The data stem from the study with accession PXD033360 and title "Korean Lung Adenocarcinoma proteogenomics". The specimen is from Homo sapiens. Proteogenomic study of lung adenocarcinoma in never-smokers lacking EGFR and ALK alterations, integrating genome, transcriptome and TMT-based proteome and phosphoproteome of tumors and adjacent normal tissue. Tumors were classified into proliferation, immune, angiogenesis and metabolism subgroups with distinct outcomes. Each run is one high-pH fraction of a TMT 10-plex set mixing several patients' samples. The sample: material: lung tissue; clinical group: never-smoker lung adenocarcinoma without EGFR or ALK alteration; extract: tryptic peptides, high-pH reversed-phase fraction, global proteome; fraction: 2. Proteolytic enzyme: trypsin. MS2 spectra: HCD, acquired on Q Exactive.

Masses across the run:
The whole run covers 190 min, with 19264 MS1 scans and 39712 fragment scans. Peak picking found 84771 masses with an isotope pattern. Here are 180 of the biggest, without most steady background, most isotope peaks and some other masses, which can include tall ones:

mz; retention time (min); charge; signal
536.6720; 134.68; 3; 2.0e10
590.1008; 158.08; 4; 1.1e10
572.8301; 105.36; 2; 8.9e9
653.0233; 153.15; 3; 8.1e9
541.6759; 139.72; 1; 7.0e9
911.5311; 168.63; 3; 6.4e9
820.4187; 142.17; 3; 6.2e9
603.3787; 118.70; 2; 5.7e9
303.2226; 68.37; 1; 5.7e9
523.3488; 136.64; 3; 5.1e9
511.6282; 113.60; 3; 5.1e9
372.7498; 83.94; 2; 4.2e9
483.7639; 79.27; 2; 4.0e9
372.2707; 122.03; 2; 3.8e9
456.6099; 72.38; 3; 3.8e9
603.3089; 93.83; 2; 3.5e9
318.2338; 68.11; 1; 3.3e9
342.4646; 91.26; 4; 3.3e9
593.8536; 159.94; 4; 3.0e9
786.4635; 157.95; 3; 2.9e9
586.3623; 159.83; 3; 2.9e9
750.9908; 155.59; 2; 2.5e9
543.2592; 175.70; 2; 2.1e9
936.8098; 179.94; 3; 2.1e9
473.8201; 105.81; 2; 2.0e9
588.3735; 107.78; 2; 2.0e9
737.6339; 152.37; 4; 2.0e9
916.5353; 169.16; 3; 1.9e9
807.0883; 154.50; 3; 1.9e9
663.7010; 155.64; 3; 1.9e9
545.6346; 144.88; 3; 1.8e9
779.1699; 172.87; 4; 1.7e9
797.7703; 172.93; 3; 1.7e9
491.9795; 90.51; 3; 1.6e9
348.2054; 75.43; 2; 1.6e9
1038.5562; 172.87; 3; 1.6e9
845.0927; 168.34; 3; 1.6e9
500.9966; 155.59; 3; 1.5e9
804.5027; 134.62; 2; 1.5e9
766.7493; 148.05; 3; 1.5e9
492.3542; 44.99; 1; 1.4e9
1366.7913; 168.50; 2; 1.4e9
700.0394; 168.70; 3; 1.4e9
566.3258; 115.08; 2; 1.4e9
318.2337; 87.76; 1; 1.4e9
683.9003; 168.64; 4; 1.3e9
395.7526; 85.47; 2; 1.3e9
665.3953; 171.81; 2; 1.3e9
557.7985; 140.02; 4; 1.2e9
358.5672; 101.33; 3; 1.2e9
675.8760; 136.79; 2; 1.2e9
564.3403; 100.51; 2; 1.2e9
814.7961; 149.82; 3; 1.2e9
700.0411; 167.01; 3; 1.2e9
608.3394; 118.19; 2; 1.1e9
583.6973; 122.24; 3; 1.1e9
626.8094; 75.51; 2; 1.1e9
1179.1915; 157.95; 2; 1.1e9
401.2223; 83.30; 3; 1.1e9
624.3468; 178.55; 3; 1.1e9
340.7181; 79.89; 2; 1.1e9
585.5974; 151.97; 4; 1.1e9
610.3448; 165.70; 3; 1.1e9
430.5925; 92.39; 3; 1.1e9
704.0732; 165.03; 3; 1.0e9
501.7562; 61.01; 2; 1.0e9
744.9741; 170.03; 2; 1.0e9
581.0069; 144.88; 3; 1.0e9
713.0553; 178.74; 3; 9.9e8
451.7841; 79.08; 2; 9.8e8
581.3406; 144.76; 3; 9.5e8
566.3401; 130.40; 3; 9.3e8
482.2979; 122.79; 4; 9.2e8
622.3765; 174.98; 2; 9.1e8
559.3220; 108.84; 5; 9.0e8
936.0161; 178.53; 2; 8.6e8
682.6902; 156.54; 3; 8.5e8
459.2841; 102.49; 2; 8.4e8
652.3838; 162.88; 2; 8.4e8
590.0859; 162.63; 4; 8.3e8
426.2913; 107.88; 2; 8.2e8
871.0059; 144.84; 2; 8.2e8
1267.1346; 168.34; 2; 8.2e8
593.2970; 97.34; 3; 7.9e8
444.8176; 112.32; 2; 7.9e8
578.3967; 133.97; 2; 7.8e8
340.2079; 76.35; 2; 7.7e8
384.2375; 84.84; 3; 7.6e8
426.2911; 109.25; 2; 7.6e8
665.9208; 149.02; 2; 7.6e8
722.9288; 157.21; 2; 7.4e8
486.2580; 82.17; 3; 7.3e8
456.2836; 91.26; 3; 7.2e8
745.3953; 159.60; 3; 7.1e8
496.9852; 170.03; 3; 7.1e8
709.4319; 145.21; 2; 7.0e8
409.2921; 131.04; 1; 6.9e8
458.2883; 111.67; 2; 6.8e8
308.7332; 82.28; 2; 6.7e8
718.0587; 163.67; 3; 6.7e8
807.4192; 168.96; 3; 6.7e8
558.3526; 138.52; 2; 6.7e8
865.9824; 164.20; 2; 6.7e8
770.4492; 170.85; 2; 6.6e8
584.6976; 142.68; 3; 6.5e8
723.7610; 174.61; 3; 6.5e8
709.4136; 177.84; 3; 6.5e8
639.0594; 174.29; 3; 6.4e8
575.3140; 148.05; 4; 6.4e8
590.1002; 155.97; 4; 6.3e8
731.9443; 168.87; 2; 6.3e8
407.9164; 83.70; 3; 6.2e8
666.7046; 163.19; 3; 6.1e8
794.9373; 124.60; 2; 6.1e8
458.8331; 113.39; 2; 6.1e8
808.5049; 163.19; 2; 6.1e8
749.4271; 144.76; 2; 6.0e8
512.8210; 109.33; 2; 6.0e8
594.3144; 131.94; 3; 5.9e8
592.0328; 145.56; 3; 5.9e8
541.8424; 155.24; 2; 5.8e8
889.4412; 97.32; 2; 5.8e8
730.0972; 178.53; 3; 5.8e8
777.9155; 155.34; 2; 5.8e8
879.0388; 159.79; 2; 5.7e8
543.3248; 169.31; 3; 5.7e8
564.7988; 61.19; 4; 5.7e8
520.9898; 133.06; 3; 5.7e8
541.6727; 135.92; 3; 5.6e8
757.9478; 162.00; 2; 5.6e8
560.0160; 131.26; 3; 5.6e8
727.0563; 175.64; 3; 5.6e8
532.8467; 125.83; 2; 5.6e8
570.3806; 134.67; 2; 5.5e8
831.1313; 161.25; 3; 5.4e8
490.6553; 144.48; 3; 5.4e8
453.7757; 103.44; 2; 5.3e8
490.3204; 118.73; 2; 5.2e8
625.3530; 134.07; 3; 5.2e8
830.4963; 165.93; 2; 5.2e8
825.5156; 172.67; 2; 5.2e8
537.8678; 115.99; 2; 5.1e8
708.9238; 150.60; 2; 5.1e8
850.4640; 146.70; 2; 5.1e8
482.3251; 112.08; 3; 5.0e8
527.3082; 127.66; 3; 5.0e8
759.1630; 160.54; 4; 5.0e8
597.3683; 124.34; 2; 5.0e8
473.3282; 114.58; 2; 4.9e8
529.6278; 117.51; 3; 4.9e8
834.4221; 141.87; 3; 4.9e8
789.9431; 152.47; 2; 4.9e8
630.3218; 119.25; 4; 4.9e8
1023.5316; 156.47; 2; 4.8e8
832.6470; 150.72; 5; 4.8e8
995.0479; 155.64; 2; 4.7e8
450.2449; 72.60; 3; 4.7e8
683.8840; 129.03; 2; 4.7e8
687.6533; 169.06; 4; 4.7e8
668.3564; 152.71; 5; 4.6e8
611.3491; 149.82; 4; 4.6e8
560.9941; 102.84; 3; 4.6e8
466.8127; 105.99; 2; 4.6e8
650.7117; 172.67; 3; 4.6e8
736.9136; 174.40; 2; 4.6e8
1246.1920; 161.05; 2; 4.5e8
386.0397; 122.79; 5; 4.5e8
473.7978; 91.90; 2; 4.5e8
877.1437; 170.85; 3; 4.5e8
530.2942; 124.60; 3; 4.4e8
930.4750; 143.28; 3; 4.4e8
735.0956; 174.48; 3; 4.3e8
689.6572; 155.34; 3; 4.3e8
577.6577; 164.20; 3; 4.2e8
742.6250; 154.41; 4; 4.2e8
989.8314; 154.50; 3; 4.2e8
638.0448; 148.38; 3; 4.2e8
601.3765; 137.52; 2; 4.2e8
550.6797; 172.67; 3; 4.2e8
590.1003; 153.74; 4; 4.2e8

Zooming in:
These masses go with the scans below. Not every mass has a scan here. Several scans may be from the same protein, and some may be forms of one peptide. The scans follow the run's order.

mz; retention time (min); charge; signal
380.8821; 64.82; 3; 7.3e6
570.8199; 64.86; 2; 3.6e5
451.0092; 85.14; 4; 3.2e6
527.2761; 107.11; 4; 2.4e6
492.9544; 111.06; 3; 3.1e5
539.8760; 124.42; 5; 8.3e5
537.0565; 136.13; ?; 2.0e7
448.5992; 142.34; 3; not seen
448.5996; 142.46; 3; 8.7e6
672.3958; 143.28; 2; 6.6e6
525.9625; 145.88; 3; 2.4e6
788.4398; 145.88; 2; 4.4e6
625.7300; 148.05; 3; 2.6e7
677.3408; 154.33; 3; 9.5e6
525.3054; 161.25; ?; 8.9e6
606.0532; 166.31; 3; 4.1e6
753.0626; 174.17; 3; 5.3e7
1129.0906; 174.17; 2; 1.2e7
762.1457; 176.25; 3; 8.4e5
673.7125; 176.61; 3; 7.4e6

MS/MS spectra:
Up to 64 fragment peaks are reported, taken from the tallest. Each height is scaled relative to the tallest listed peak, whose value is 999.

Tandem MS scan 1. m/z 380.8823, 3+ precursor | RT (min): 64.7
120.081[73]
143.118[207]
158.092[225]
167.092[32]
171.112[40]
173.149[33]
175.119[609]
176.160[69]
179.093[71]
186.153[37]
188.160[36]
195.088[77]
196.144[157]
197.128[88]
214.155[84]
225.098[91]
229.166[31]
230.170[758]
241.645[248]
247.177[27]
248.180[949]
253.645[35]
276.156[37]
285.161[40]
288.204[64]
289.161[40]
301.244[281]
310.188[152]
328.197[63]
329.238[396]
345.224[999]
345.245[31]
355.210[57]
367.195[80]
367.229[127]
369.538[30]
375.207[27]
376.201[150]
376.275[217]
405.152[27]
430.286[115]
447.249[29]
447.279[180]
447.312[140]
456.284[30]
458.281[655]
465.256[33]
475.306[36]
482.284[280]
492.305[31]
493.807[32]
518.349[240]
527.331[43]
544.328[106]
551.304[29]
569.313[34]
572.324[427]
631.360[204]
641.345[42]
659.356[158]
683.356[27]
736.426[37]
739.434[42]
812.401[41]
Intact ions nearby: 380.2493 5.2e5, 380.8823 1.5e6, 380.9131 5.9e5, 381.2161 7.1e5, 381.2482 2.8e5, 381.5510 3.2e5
Peptide call: [TMT6plex]-VENSHGLR (99%)
Identified fragments: y1 175.119, y2 288.204, y3 345.224, y4 482.284, y4^2 241.645, y5 569.313, y5^2 285.161, y6 683.356, y7 812.401, b1 329.238, b2 458.281, b3 572.324, b4 659.356, y1-NH3 158.092, y3-NH3 328.197, y4-NH3 465.256, y5-H2O 551.304, y5-H2O^2 276.156, b4-H2O 641.345, a1 301.244, a2 430.286, a3 544.328, a4 631.360, prec-NH3^3 375.207, internal GL-CO 143.118, internal HG-CO 167.092, internal GL 171.112, internal HG 195.088, internal SH 225.098, intact tag 230.170

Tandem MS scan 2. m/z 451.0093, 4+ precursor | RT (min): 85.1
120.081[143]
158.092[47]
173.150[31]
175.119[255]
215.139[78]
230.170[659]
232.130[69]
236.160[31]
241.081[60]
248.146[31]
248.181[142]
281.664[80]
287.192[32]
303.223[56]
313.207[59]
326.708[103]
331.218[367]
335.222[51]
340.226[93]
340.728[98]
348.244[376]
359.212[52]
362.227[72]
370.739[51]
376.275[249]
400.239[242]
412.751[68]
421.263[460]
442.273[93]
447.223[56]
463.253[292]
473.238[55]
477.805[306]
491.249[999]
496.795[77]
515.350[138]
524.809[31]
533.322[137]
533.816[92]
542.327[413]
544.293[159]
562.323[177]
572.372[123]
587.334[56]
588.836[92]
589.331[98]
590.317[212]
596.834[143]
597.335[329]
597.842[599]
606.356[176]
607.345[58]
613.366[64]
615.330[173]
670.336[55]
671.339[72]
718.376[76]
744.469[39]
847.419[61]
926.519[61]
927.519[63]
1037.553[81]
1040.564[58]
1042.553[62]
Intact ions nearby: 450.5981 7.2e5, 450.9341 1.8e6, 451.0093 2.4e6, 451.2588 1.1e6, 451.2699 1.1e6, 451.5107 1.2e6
Peptide call: [TMT6plex]-TC[Carbamidomethyl]VQEITAHRK[TMT6plex] (99%)
Identified fragments: y1 376.275, y3^2 335.222, y4^2 370.739, y5^2 421.263, y6^2 477.805, y7^2 542.327, y8^2 606.356, b1 331.218, b2 491.249, b3 590.317, b4 718.376, b5 847.419, y2-NH3 515.350, y3-NH3^2 326.708, y4-NH3^2 362.227, y5-NH3^2 412.751, y7-H2O^2 533.322, y7-NH3^2 533.816, y8-NH3^2 597.842, b2-H2O 473.238, a1 303.223, a2 463.253, a3 562.323, internal IT 215.139, intact tag 230.170

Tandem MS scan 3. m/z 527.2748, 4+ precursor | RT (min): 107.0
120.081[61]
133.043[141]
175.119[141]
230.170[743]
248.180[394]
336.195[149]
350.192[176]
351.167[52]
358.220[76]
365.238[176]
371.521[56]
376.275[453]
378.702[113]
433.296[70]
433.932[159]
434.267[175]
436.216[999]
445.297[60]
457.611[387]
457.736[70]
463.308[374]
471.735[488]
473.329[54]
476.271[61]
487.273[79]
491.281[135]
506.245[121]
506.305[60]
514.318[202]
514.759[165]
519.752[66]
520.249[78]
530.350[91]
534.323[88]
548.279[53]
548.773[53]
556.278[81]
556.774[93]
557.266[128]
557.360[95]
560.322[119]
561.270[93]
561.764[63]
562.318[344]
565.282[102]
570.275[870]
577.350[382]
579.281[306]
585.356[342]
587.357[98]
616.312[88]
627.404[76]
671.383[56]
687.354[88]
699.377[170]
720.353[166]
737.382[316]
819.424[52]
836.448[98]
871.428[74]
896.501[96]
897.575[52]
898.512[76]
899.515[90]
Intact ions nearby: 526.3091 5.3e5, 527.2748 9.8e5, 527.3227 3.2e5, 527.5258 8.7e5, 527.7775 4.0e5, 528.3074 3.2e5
Peptide call: [TMT6plex]-FNAHGDANTIVC[Carbamidomethyl]NSK[TMT6plex] (99%)
Identified fragments: y1 376.275, y2 463.308, y3 577.350, y4 737.382, y5 836.448, b2 491.281, b3 562.318, b4 699.377, b4^2 350.192, b5^2 378.702, b6 871.428, b6^2 436.216, b7^2 471.735, b9^2 579.281, y2-H2O 445.297, y3-NH3 560.322, y4-NH3 720.353, y5-NH3 819.424, b8-H2O^2 519.752, b9-H2O^2 570.275, a3 534.323, a4 671.383, Imm-F 120.081, Imm-C(cam) 133.043, intact tag 230.170

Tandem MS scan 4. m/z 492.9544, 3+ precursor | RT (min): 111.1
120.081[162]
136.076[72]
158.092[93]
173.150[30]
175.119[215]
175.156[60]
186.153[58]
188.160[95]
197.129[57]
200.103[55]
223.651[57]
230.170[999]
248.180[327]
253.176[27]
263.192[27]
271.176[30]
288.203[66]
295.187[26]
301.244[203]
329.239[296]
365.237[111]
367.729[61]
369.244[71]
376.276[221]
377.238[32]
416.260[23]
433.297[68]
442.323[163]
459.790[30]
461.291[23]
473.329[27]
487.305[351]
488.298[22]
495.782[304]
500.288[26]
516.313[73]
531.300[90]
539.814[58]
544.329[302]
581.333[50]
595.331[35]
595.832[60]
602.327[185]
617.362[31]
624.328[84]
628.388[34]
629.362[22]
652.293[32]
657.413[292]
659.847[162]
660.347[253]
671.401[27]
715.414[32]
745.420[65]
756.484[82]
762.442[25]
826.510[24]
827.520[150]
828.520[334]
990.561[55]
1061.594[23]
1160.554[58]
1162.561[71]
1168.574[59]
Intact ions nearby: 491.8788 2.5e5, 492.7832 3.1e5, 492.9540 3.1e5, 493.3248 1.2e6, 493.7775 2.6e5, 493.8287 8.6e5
Peptide call: [TMT6plex]-RFTQLDAQLR (99%)
Identified fragments: y1 175.119, y2 288.203, y3 416.260, y5 602.327, y6 715.414, b4 762.442, b6 990.561, b6^2 495.782, b7 1061.594, b7^2 531.300, b8^2 595.331, y1-NH3 158.092, y2-NH3 271.176, b2-NH3 516.313, b3-NH3 617.362, b4-NH3 745.420, Imm-F 120.081, intact tag 230.170

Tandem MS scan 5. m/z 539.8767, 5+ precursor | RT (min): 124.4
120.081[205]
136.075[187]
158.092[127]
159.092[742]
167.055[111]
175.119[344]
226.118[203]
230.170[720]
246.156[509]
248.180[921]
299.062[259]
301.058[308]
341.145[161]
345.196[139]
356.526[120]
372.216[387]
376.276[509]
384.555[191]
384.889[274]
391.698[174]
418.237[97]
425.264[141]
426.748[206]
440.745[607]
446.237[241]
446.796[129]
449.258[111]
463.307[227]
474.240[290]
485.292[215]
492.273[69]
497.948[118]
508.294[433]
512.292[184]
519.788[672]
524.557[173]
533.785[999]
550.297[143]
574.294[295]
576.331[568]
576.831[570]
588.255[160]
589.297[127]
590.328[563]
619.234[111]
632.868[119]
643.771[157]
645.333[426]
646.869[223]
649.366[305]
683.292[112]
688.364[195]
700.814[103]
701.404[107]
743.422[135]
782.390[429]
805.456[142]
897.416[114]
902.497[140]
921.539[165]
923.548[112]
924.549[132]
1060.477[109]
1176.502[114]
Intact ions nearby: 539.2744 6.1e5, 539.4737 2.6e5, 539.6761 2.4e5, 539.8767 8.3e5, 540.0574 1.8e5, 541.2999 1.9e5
Peptide call: [TMT6plex]-DEIRHWILPQDYDHAQAEAR isolated at M+3 (99%)
Identified fragments: y1 175.119, y2 246.156, y4 446.237, y5 574.294, y6 645.333, y7 782.390, y7^2 391.698, y8 897.416, y9 1060.477, y10^2 588.255, y12^2 700.814, b1 345.196, b2 474.240, b4 743.422, b4^2 372.216, b5^2 440.745, b6^2 533.785, b7^2 590.328, b8^2 646.869, y1-NH3 158.092, y11-NH3^2 643.771, internal PQ 226.118, internal PQD 341.145, internal PQDYD 619.234, Imm-Y 136.075, Imm-W 159.092, intact tag 230.170

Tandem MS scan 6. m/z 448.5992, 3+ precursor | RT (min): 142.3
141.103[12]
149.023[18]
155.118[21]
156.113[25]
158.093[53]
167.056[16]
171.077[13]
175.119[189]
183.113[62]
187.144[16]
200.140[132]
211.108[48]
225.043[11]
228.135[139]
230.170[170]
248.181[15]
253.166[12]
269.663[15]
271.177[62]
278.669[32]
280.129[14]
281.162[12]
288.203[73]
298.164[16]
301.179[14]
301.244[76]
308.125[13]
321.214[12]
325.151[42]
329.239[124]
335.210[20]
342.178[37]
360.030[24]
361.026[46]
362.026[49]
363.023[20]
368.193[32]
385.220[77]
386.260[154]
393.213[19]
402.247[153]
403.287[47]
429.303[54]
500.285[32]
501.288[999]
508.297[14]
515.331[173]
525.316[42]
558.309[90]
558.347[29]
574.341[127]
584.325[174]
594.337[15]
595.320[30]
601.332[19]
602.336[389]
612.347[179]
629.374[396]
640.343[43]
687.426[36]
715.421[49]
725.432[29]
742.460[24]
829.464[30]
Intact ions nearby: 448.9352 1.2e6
Peptide call: [TMT6plex]-VGDTLNLNLR (99%)
Identified fragments: y1 175.119, y2 288.203, y3 402.247, y4 515.331, y5 629.374, y6 742.460, b1 329.239, b2 386.260, b3 501.288, b4 602.336, b5 715.421, b6 829.464, y1-NH3 158.093, y2-NH3 271.177, y3-NH3 385.220, y5-NH3 612.347, y6-NH3 725.432, b4-H2O 584.325, a1 301.244, a4 574.341, a5 687.426, internal LN-CO 200.140, internal LN 228.135, internal NLN 342.178, intact tag 230.170

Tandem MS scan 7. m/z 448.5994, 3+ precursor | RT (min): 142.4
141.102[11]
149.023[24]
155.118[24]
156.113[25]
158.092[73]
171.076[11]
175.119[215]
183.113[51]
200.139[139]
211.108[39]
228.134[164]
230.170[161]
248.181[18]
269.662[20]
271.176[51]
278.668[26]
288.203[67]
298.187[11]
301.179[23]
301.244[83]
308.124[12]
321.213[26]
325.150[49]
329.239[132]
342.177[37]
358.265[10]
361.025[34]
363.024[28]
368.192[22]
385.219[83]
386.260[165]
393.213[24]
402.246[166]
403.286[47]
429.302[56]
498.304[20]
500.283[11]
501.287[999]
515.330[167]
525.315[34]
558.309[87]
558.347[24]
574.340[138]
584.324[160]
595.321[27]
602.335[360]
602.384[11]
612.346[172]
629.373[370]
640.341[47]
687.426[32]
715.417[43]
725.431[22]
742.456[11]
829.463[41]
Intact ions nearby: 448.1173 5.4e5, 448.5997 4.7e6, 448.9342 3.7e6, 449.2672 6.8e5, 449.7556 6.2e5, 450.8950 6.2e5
Same precursor as scan 6 and at about the same time. Shared peaks include that scan's b5, b6, y1, y2, y3, y4, y5 and y6.
Peptide call: [TMT6plex]-VGDTLNLNLR (99%)
Identified fragments: y1 175.119, y2 288.203, y3 402.246, y4 515.330, y5 629.373, y6 742.456, b1 329.239, b2 386.260, b3 501.287, b4 602.335, b5 715.417, b6 829.463, y1-NH3 158.092, y2-NH3 271.176, y3-NH3 385.219, y4-NH3 498.304, y5-NH3 612.346, y6-NH3 725.431, b4-H2O 584.324, a1 301.244, a2 358.265, a4 574.340, a5 687.426, internal LN-CO 200.139, internal LN 228.134, internal NLN 342.177, intact tag 230.170

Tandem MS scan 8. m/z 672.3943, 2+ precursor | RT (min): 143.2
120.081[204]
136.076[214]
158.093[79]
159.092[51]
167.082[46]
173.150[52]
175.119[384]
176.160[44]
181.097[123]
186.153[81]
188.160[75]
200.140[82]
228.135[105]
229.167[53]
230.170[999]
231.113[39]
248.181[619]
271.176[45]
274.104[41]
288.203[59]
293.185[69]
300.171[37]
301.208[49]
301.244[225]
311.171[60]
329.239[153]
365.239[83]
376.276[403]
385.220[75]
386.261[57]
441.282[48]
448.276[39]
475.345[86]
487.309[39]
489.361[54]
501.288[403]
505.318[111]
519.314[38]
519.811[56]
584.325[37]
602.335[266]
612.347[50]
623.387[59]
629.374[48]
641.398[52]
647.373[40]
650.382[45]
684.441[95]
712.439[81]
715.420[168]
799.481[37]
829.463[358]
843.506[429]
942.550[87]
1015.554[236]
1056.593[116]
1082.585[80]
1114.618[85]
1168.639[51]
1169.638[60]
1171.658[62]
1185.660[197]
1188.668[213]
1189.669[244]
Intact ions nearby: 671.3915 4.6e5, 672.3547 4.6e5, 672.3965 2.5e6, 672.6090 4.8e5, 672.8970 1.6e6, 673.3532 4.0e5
The same neutral mass as scan 6, at another charge. Recurring here: scan 6's b2, b3, b4, b5, b6, y1, y2 and y5.
Peptide call: [TMT6plex]-VGDTLNLNLR (99%)
Identified fragments: y1 175.119, y2 288.203, y5 629.374, y7 843.506, y9 1015.554, b1 329.239, b2 386.261, b3 501.288, b4 602.335, b5 715.420, b6 829.463, b7 942.550, b8 1056.593, y1-NH3 158.093, y2-NH3 271.176, y3-NH3 385.220, y5-NH3 612.347, b4-H2O 584.325, a1 301.244, internal GDT 274.104, intact tag 230.170

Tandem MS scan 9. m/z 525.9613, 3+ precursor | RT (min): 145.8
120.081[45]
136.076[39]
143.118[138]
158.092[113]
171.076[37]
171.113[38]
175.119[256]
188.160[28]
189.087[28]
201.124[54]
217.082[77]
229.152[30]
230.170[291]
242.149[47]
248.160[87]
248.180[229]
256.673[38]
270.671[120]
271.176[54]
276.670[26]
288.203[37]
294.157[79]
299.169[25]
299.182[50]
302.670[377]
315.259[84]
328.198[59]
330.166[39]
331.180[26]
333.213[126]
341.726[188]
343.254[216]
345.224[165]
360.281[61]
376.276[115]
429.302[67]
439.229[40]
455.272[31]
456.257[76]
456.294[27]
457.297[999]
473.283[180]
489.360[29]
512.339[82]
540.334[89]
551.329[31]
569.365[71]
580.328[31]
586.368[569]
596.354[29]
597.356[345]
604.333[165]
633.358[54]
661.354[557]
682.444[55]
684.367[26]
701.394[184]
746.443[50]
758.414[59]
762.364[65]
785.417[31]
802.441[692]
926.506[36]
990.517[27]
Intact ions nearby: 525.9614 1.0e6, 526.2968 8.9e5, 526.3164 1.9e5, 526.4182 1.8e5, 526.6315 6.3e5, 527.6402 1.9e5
Peptide call: [TMT6plex]-LNM[Oxidation]GITDLQGLR (99%)
Identified fragments: y1 175.119, y2 288.203, y3 345.224, y4 473.283, y5 586.368, y6 701.394, y7 802.441, b1 343.254, b2 457.297, b3 604.333, b4 661.354, b7 990.517, y1-NH3 158.092, y2-NH3 271.176, y3-NH3 328.198, y4-H2O 455.272, y4-NH3 456.257, y6-NH3 684.367, y7-NH3 785.417, b3-CH4SO 540.334, b4-CH4SO 597.356, a1 315.259, a2 429.302, a4 633.358, internal GI-CO 143.118, internal GI 171.113, internal TD-CO 189.087, internal TD 217.082, internal LQ 242.149, internal LQG 299.169, internal ITD 330.166, intact tag 230.170

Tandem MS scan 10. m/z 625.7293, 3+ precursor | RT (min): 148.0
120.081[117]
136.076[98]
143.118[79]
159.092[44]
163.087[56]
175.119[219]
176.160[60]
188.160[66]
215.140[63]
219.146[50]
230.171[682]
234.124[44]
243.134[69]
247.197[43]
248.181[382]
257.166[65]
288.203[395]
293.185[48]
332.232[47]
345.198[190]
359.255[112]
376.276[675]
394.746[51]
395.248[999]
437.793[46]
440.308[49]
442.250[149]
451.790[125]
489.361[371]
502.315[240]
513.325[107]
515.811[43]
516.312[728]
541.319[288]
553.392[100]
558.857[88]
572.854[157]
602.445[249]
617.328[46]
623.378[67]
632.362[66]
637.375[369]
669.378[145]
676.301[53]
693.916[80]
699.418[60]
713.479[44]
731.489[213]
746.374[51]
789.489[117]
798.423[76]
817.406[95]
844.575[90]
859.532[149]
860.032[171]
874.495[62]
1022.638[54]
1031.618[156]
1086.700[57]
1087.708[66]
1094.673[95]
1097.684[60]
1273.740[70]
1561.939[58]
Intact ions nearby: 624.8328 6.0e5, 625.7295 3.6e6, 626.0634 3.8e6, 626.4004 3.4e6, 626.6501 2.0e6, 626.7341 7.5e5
Peptide call: [TMT6plex]-K[TMT6plex]SDLEIELLK[TMT6plex] (99%)
Identified fragments: y1 376.276, y2 489.361, y3 602.445, y4 731.489, y5 844.575, y7 1086.700, b3 789.489, b3^2 395.248, b4^2 451.790, b5 1031.618, b5^2 516.312, b6^2 572.854, b7 1273.740, b7^2 637.375, b8^2 693.916, y4-H2O 713.479, internal LE-CO 215.140, internal LE 243.134, intact tag 230.171, y7 13C 1087.708

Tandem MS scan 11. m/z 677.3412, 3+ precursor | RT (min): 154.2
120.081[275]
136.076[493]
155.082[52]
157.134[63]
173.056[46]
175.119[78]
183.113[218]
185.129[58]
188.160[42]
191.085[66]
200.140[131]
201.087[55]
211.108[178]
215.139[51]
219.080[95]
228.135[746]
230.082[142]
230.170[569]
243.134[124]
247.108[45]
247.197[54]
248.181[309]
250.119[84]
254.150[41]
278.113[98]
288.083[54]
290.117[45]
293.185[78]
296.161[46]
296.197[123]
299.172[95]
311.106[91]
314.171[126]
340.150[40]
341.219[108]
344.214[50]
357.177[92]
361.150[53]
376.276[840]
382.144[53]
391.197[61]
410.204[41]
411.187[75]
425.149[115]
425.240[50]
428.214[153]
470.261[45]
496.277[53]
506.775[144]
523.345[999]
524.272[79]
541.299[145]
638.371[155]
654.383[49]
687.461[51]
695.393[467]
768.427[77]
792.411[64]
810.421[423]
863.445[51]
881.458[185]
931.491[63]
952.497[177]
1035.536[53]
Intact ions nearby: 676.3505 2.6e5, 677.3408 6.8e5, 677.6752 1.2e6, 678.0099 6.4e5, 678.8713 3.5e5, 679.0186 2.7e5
Peptide call: LNLEAINYM[Oxidation]AADGDFK[TMT6plex] (99%)
Identified fragments: y1 376.276, y2 523.345, y3 638.371, y4 695.393, y5 810.421, y6 881.458, y7 952.497, b2 228.135, b3 341.219, b4 470.261, b5 541.299, b6 654.383, b7 768.427, b8 931.491, y5-H2O 792.411, y6-H2O 863.445, y8-CH4SO 1035.536, b2-NH3 211.108, b5-NH3 524.272, a2 200.140, internal AI-CO 157.134, internal DG 173.056, internal AI 185.129, internal M[Oxidation]A-CO 191.085, internal EA 201.087, internal LE-CO 215.139, internal M[Oxidation]A 219.080, internal LE 243.134, internal NY-CO 250.119, internal NY 278.113, internal DGD 288.083, internal M[Oxidation]AA 290.117, internal LEA-H2O 296.161, internal AIN 299.172, internal YM[Oxidation] 311.106, internal LEA 314.171, internal NLE 357.177, internal YM[Oxidation]A 382.144, internal INY 391.197, internal NYM[Oxidation] 425.149, internal NLEA 428.214, Imm-F 120.081, Imm-Y 136.076, intact tag 230.170

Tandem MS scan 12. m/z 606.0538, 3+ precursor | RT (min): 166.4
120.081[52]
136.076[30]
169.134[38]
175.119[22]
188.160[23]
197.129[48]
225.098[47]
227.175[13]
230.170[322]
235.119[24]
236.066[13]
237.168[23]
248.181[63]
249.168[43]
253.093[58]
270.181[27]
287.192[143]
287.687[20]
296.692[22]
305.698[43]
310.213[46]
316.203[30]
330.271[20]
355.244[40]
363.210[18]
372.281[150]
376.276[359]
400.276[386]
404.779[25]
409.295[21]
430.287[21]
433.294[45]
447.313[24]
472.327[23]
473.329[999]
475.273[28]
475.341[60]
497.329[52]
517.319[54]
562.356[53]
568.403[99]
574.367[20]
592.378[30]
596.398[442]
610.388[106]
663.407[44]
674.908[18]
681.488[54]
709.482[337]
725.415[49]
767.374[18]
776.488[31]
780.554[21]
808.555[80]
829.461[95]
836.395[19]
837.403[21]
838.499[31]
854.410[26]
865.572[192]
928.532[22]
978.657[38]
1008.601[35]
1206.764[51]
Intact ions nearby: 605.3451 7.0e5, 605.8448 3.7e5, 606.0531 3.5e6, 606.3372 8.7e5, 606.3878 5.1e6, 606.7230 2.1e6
Peptide call: [TMT6plex]-GIPVLVGLLDHPK[TMT6plex] (99%)
Identified fragments: y1 376.276, y2 473.329, y2^2 237.168, y3 610.388, y3^2 305.698, y4 725.415, y4^2 363.210, y5 838.499, y7 1008.601, b1 287.192, b2 400.276, b3 497.329, b4 596.398, b5 709.482, b6 808.555, b7 865.572, b8 978.657, b10 1206.764, y3-H2O 592.378, b11-H2O^2 663.407, a2 372.281, a4 568.403, a5 681.488, a6 780.554, internal PV-CO 169.134, internal PV 197.129, internal DH-CO 225.098, internal LL 227.175, internal HP 235.119, internal DH 253.093, internal LVG 270.181, internal IPV 310.213, intact tag 230.170

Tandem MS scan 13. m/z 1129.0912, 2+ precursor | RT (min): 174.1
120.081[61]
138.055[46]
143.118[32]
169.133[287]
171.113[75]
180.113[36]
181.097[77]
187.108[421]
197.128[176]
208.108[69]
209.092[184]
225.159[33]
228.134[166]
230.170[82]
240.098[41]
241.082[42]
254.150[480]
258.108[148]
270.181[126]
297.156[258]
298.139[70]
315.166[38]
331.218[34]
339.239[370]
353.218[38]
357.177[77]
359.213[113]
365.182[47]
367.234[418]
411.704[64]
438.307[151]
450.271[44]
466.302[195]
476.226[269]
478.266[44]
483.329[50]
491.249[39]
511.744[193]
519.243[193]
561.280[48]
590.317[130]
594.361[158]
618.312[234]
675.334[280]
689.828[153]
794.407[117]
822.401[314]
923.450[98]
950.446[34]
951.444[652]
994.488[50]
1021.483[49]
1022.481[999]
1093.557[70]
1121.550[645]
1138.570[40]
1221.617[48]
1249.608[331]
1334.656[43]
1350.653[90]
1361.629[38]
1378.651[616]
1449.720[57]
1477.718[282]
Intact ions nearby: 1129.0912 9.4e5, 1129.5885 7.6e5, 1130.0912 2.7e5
Peptide call: [TMT6plex]-EC[Carbamidomethyl]VGFEAVQEVPVGLVQPA (99%)
Identified fragments: y2 187.108, y3 315.166, b1 359.213, b2 519.243, b3 618.312, b4 675.334, b5 822.401, b6 951.444, b7 1022.481, b8 1121.550, b9 1249.608, b10 1378.651, b11 1477.718, y3-H2O 297.156, y3-NH3 298.139, b10-NH3 1361.629, a1 331.218, a2 491.249, a3 590.317, a5 794.407, a6 923.450, a7 994.488, a8 1093.557, a9 1221.617, a10 1350.653, a11 1449.720, internal AV-CO 143.118, internal VP-CO 169.133, internal AV 171.113, internal VP 197.128, internal VQ 228.134, internal QE-H2O 240.098, internal PVG 254.150, internal QE 258.108, internal VGL 270.181, internal VPVG 353.218, internal VQE 357.177, internal PVGL 367.234, internal PVGLV 466.302, internal PVGLVQ 594.361, Imm-F 120.081, intact tag 230.170

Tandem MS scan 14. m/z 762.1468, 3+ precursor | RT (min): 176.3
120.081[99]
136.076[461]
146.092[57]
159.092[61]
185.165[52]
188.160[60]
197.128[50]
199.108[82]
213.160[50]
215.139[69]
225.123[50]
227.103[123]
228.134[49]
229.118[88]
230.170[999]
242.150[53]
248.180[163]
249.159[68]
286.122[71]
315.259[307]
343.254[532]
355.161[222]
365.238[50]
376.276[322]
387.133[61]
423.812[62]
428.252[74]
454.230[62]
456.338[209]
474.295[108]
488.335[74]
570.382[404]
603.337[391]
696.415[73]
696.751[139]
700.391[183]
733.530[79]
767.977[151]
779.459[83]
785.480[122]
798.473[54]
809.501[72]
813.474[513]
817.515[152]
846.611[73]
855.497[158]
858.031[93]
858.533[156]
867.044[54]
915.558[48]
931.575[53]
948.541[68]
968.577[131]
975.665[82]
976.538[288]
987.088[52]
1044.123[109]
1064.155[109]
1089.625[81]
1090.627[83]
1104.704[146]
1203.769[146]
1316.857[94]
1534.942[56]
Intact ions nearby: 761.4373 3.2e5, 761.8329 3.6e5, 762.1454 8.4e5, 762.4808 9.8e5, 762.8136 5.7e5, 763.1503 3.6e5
Peptide call: [TMT6plex]-IINPMGLLVEELK[TMT6plex]K[TMT6plex] (99%)
Identified fragments: y1 376.276, y2 733.530, y3 846.611, y3^2 423.812, y4 975.665, y4^2 488.335, y5 1104.704, y6 1203.769, y7 1316.857, y10^2 809.501, y11^2 858.031, b1 343.254, b2 456.338, b3 570.382, b5 798.473, b6 855.497, b7 968.577, a1 315.259, internal PMG 286.122, intact tag 230.170, y11^2 13C 858.533

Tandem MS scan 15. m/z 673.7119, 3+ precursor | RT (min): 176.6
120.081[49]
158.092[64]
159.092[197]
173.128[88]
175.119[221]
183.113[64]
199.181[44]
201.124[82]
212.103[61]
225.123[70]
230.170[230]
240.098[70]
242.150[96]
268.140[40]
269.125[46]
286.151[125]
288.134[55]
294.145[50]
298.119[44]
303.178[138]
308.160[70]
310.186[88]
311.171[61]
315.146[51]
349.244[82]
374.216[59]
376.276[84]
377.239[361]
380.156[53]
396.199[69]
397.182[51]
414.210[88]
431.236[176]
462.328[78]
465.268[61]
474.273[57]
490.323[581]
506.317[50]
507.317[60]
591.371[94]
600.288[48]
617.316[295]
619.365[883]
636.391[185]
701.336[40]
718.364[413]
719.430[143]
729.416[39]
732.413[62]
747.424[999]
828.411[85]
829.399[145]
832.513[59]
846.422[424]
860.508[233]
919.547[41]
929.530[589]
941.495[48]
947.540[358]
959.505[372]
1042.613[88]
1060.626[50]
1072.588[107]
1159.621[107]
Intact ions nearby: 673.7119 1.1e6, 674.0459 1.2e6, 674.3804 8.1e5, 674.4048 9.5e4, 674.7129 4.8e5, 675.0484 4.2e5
Peptide call: [TMT6plex]-FLEQLSILQTWQQR (99%)
Identified fragments: y1 175.119, y2 303.178, y3 431.236, y4 617.316, y5 718.364, y6 846.422, y7 959.505, y8 1072.588, y9 1159.621, b1 377.239, b2 490.323, b3 619.365, b4 747.424, b5 860.508, b6 947.540, b7 1060.626, y1-NH3 158.092, y2-NH3 286.151, y3-NH3 414.210, y4-NH3 600.288, y5-NH3 701.336, y6-H2O 828.411, y6-NH3 829.399, y7-H2O 941.495, b4-H2O 729.416, b6-H2O 929.530, b7-H2O 1042.613, a1 349.244, a2 462.328, a3 591.371, a4 719.430, a5 832.513, a6 919.547, internal LS-CO 173.128, internal LS-H2O 183.113, internal LS 201.124, internal QL 242.150, internal TW 288.134, internal WQ 315.146, Imm-F 120.081, Imm-W 159.092, intact tag 230.170

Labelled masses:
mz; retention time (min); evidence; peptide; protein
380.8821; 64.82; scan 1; [TMT6plex]-VENSHGLR; C4A (or a close relative)
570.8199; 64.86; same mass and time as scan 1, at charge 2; [TMT6plex]-VENSHGLR; C4A (or a close relative)
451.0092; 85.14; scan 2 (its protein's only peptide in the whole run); [TMT6plex]-TC[Carbamidomethyl]VQEITAHRK[TMT6plex]; STRN3 (or a close relative) (rests on one peptide)
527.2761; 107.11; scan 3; [TMT6plex]-FNAHGDANTIVC[Carbamidomethyl]NSK[TMT6plex]; LGALS1
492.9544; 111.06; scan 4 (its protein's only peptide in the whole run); [TMT6plex]-RFTQLDAQLR; ELL (rests on one peptide)
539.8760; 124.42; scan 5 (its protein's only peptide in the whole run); [TMT6plex]-DEIRHWILPQDYDHAQAEAR isolated at M+3; RCN1 (rests on one peptide)
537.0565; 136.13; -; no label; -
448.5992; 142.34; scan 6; [TMT6plex]-VGDTLNLNLR; C4A (or a close relative)
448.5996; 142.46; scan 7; [TMT6plex]-VGDTLNLNLR; C4A (or a close relative)
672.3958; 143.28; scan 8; [TMT6plex]-VGDTLNLNLR; C4A (or a close relative)
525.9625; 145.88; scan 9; [TMT6plex]-LNM[Oxidation]GITDLQGLR; C4A (or a close relative)
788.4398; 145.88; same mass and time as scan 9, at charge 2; [TMT6plex]-LNM[Oxidation]GITDLQGLR; C4A (or a close relative)
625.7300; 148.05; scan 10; [TMT6plex]-K[TMT6plex]SDLEIELLK[TMT6plex]; FAM107B
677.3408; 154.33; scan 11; LNLEAINYM[Oxidation]AADGDFK[TMT6plex]; LGALS1
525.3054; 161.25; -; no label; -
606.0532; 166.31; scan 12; [TMT6plex]-GIPVLVGLLDHPK[TMT6plex]; CTNND1
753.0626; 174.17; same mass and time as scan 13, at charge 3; [TMT6plex]-EC[Carbamidomethyl]VGFEAVQEVPVGLVQPA; C4A (or a close relative)
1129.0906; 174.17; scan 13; [TMT6plex]-EC[Carbamidomethyl]VGFEAVQEVPVGLVQPA; C4A (or a close relative)
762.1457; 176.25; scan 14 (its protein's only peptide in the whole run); [TMT6plex]-IINPMGLLVEELK[TMT6plex]K[TMT6plex]; MRPL44 (rests on one peptide)
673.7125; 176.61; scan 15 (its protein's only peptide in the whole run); [TMT6plex]-FLEQLSILQTWQQR; FCHSD1 (rests on one peptide)

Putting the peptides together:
- Scans 1, 6, 7, 8, 9 and 13: 4 peptides of Complement C4-A (C4A, P0C0L4). These scans cover residues 178-185, 326-337, 485-494 and 1534-1552 of its 1744 residues. Each could also come from a close relative.
- Scans 3 and 11: 2 peptides of Galectin-1 (LGALS1, P09382). These scans cover residues 50-64 and 113-128 of its 135 residues.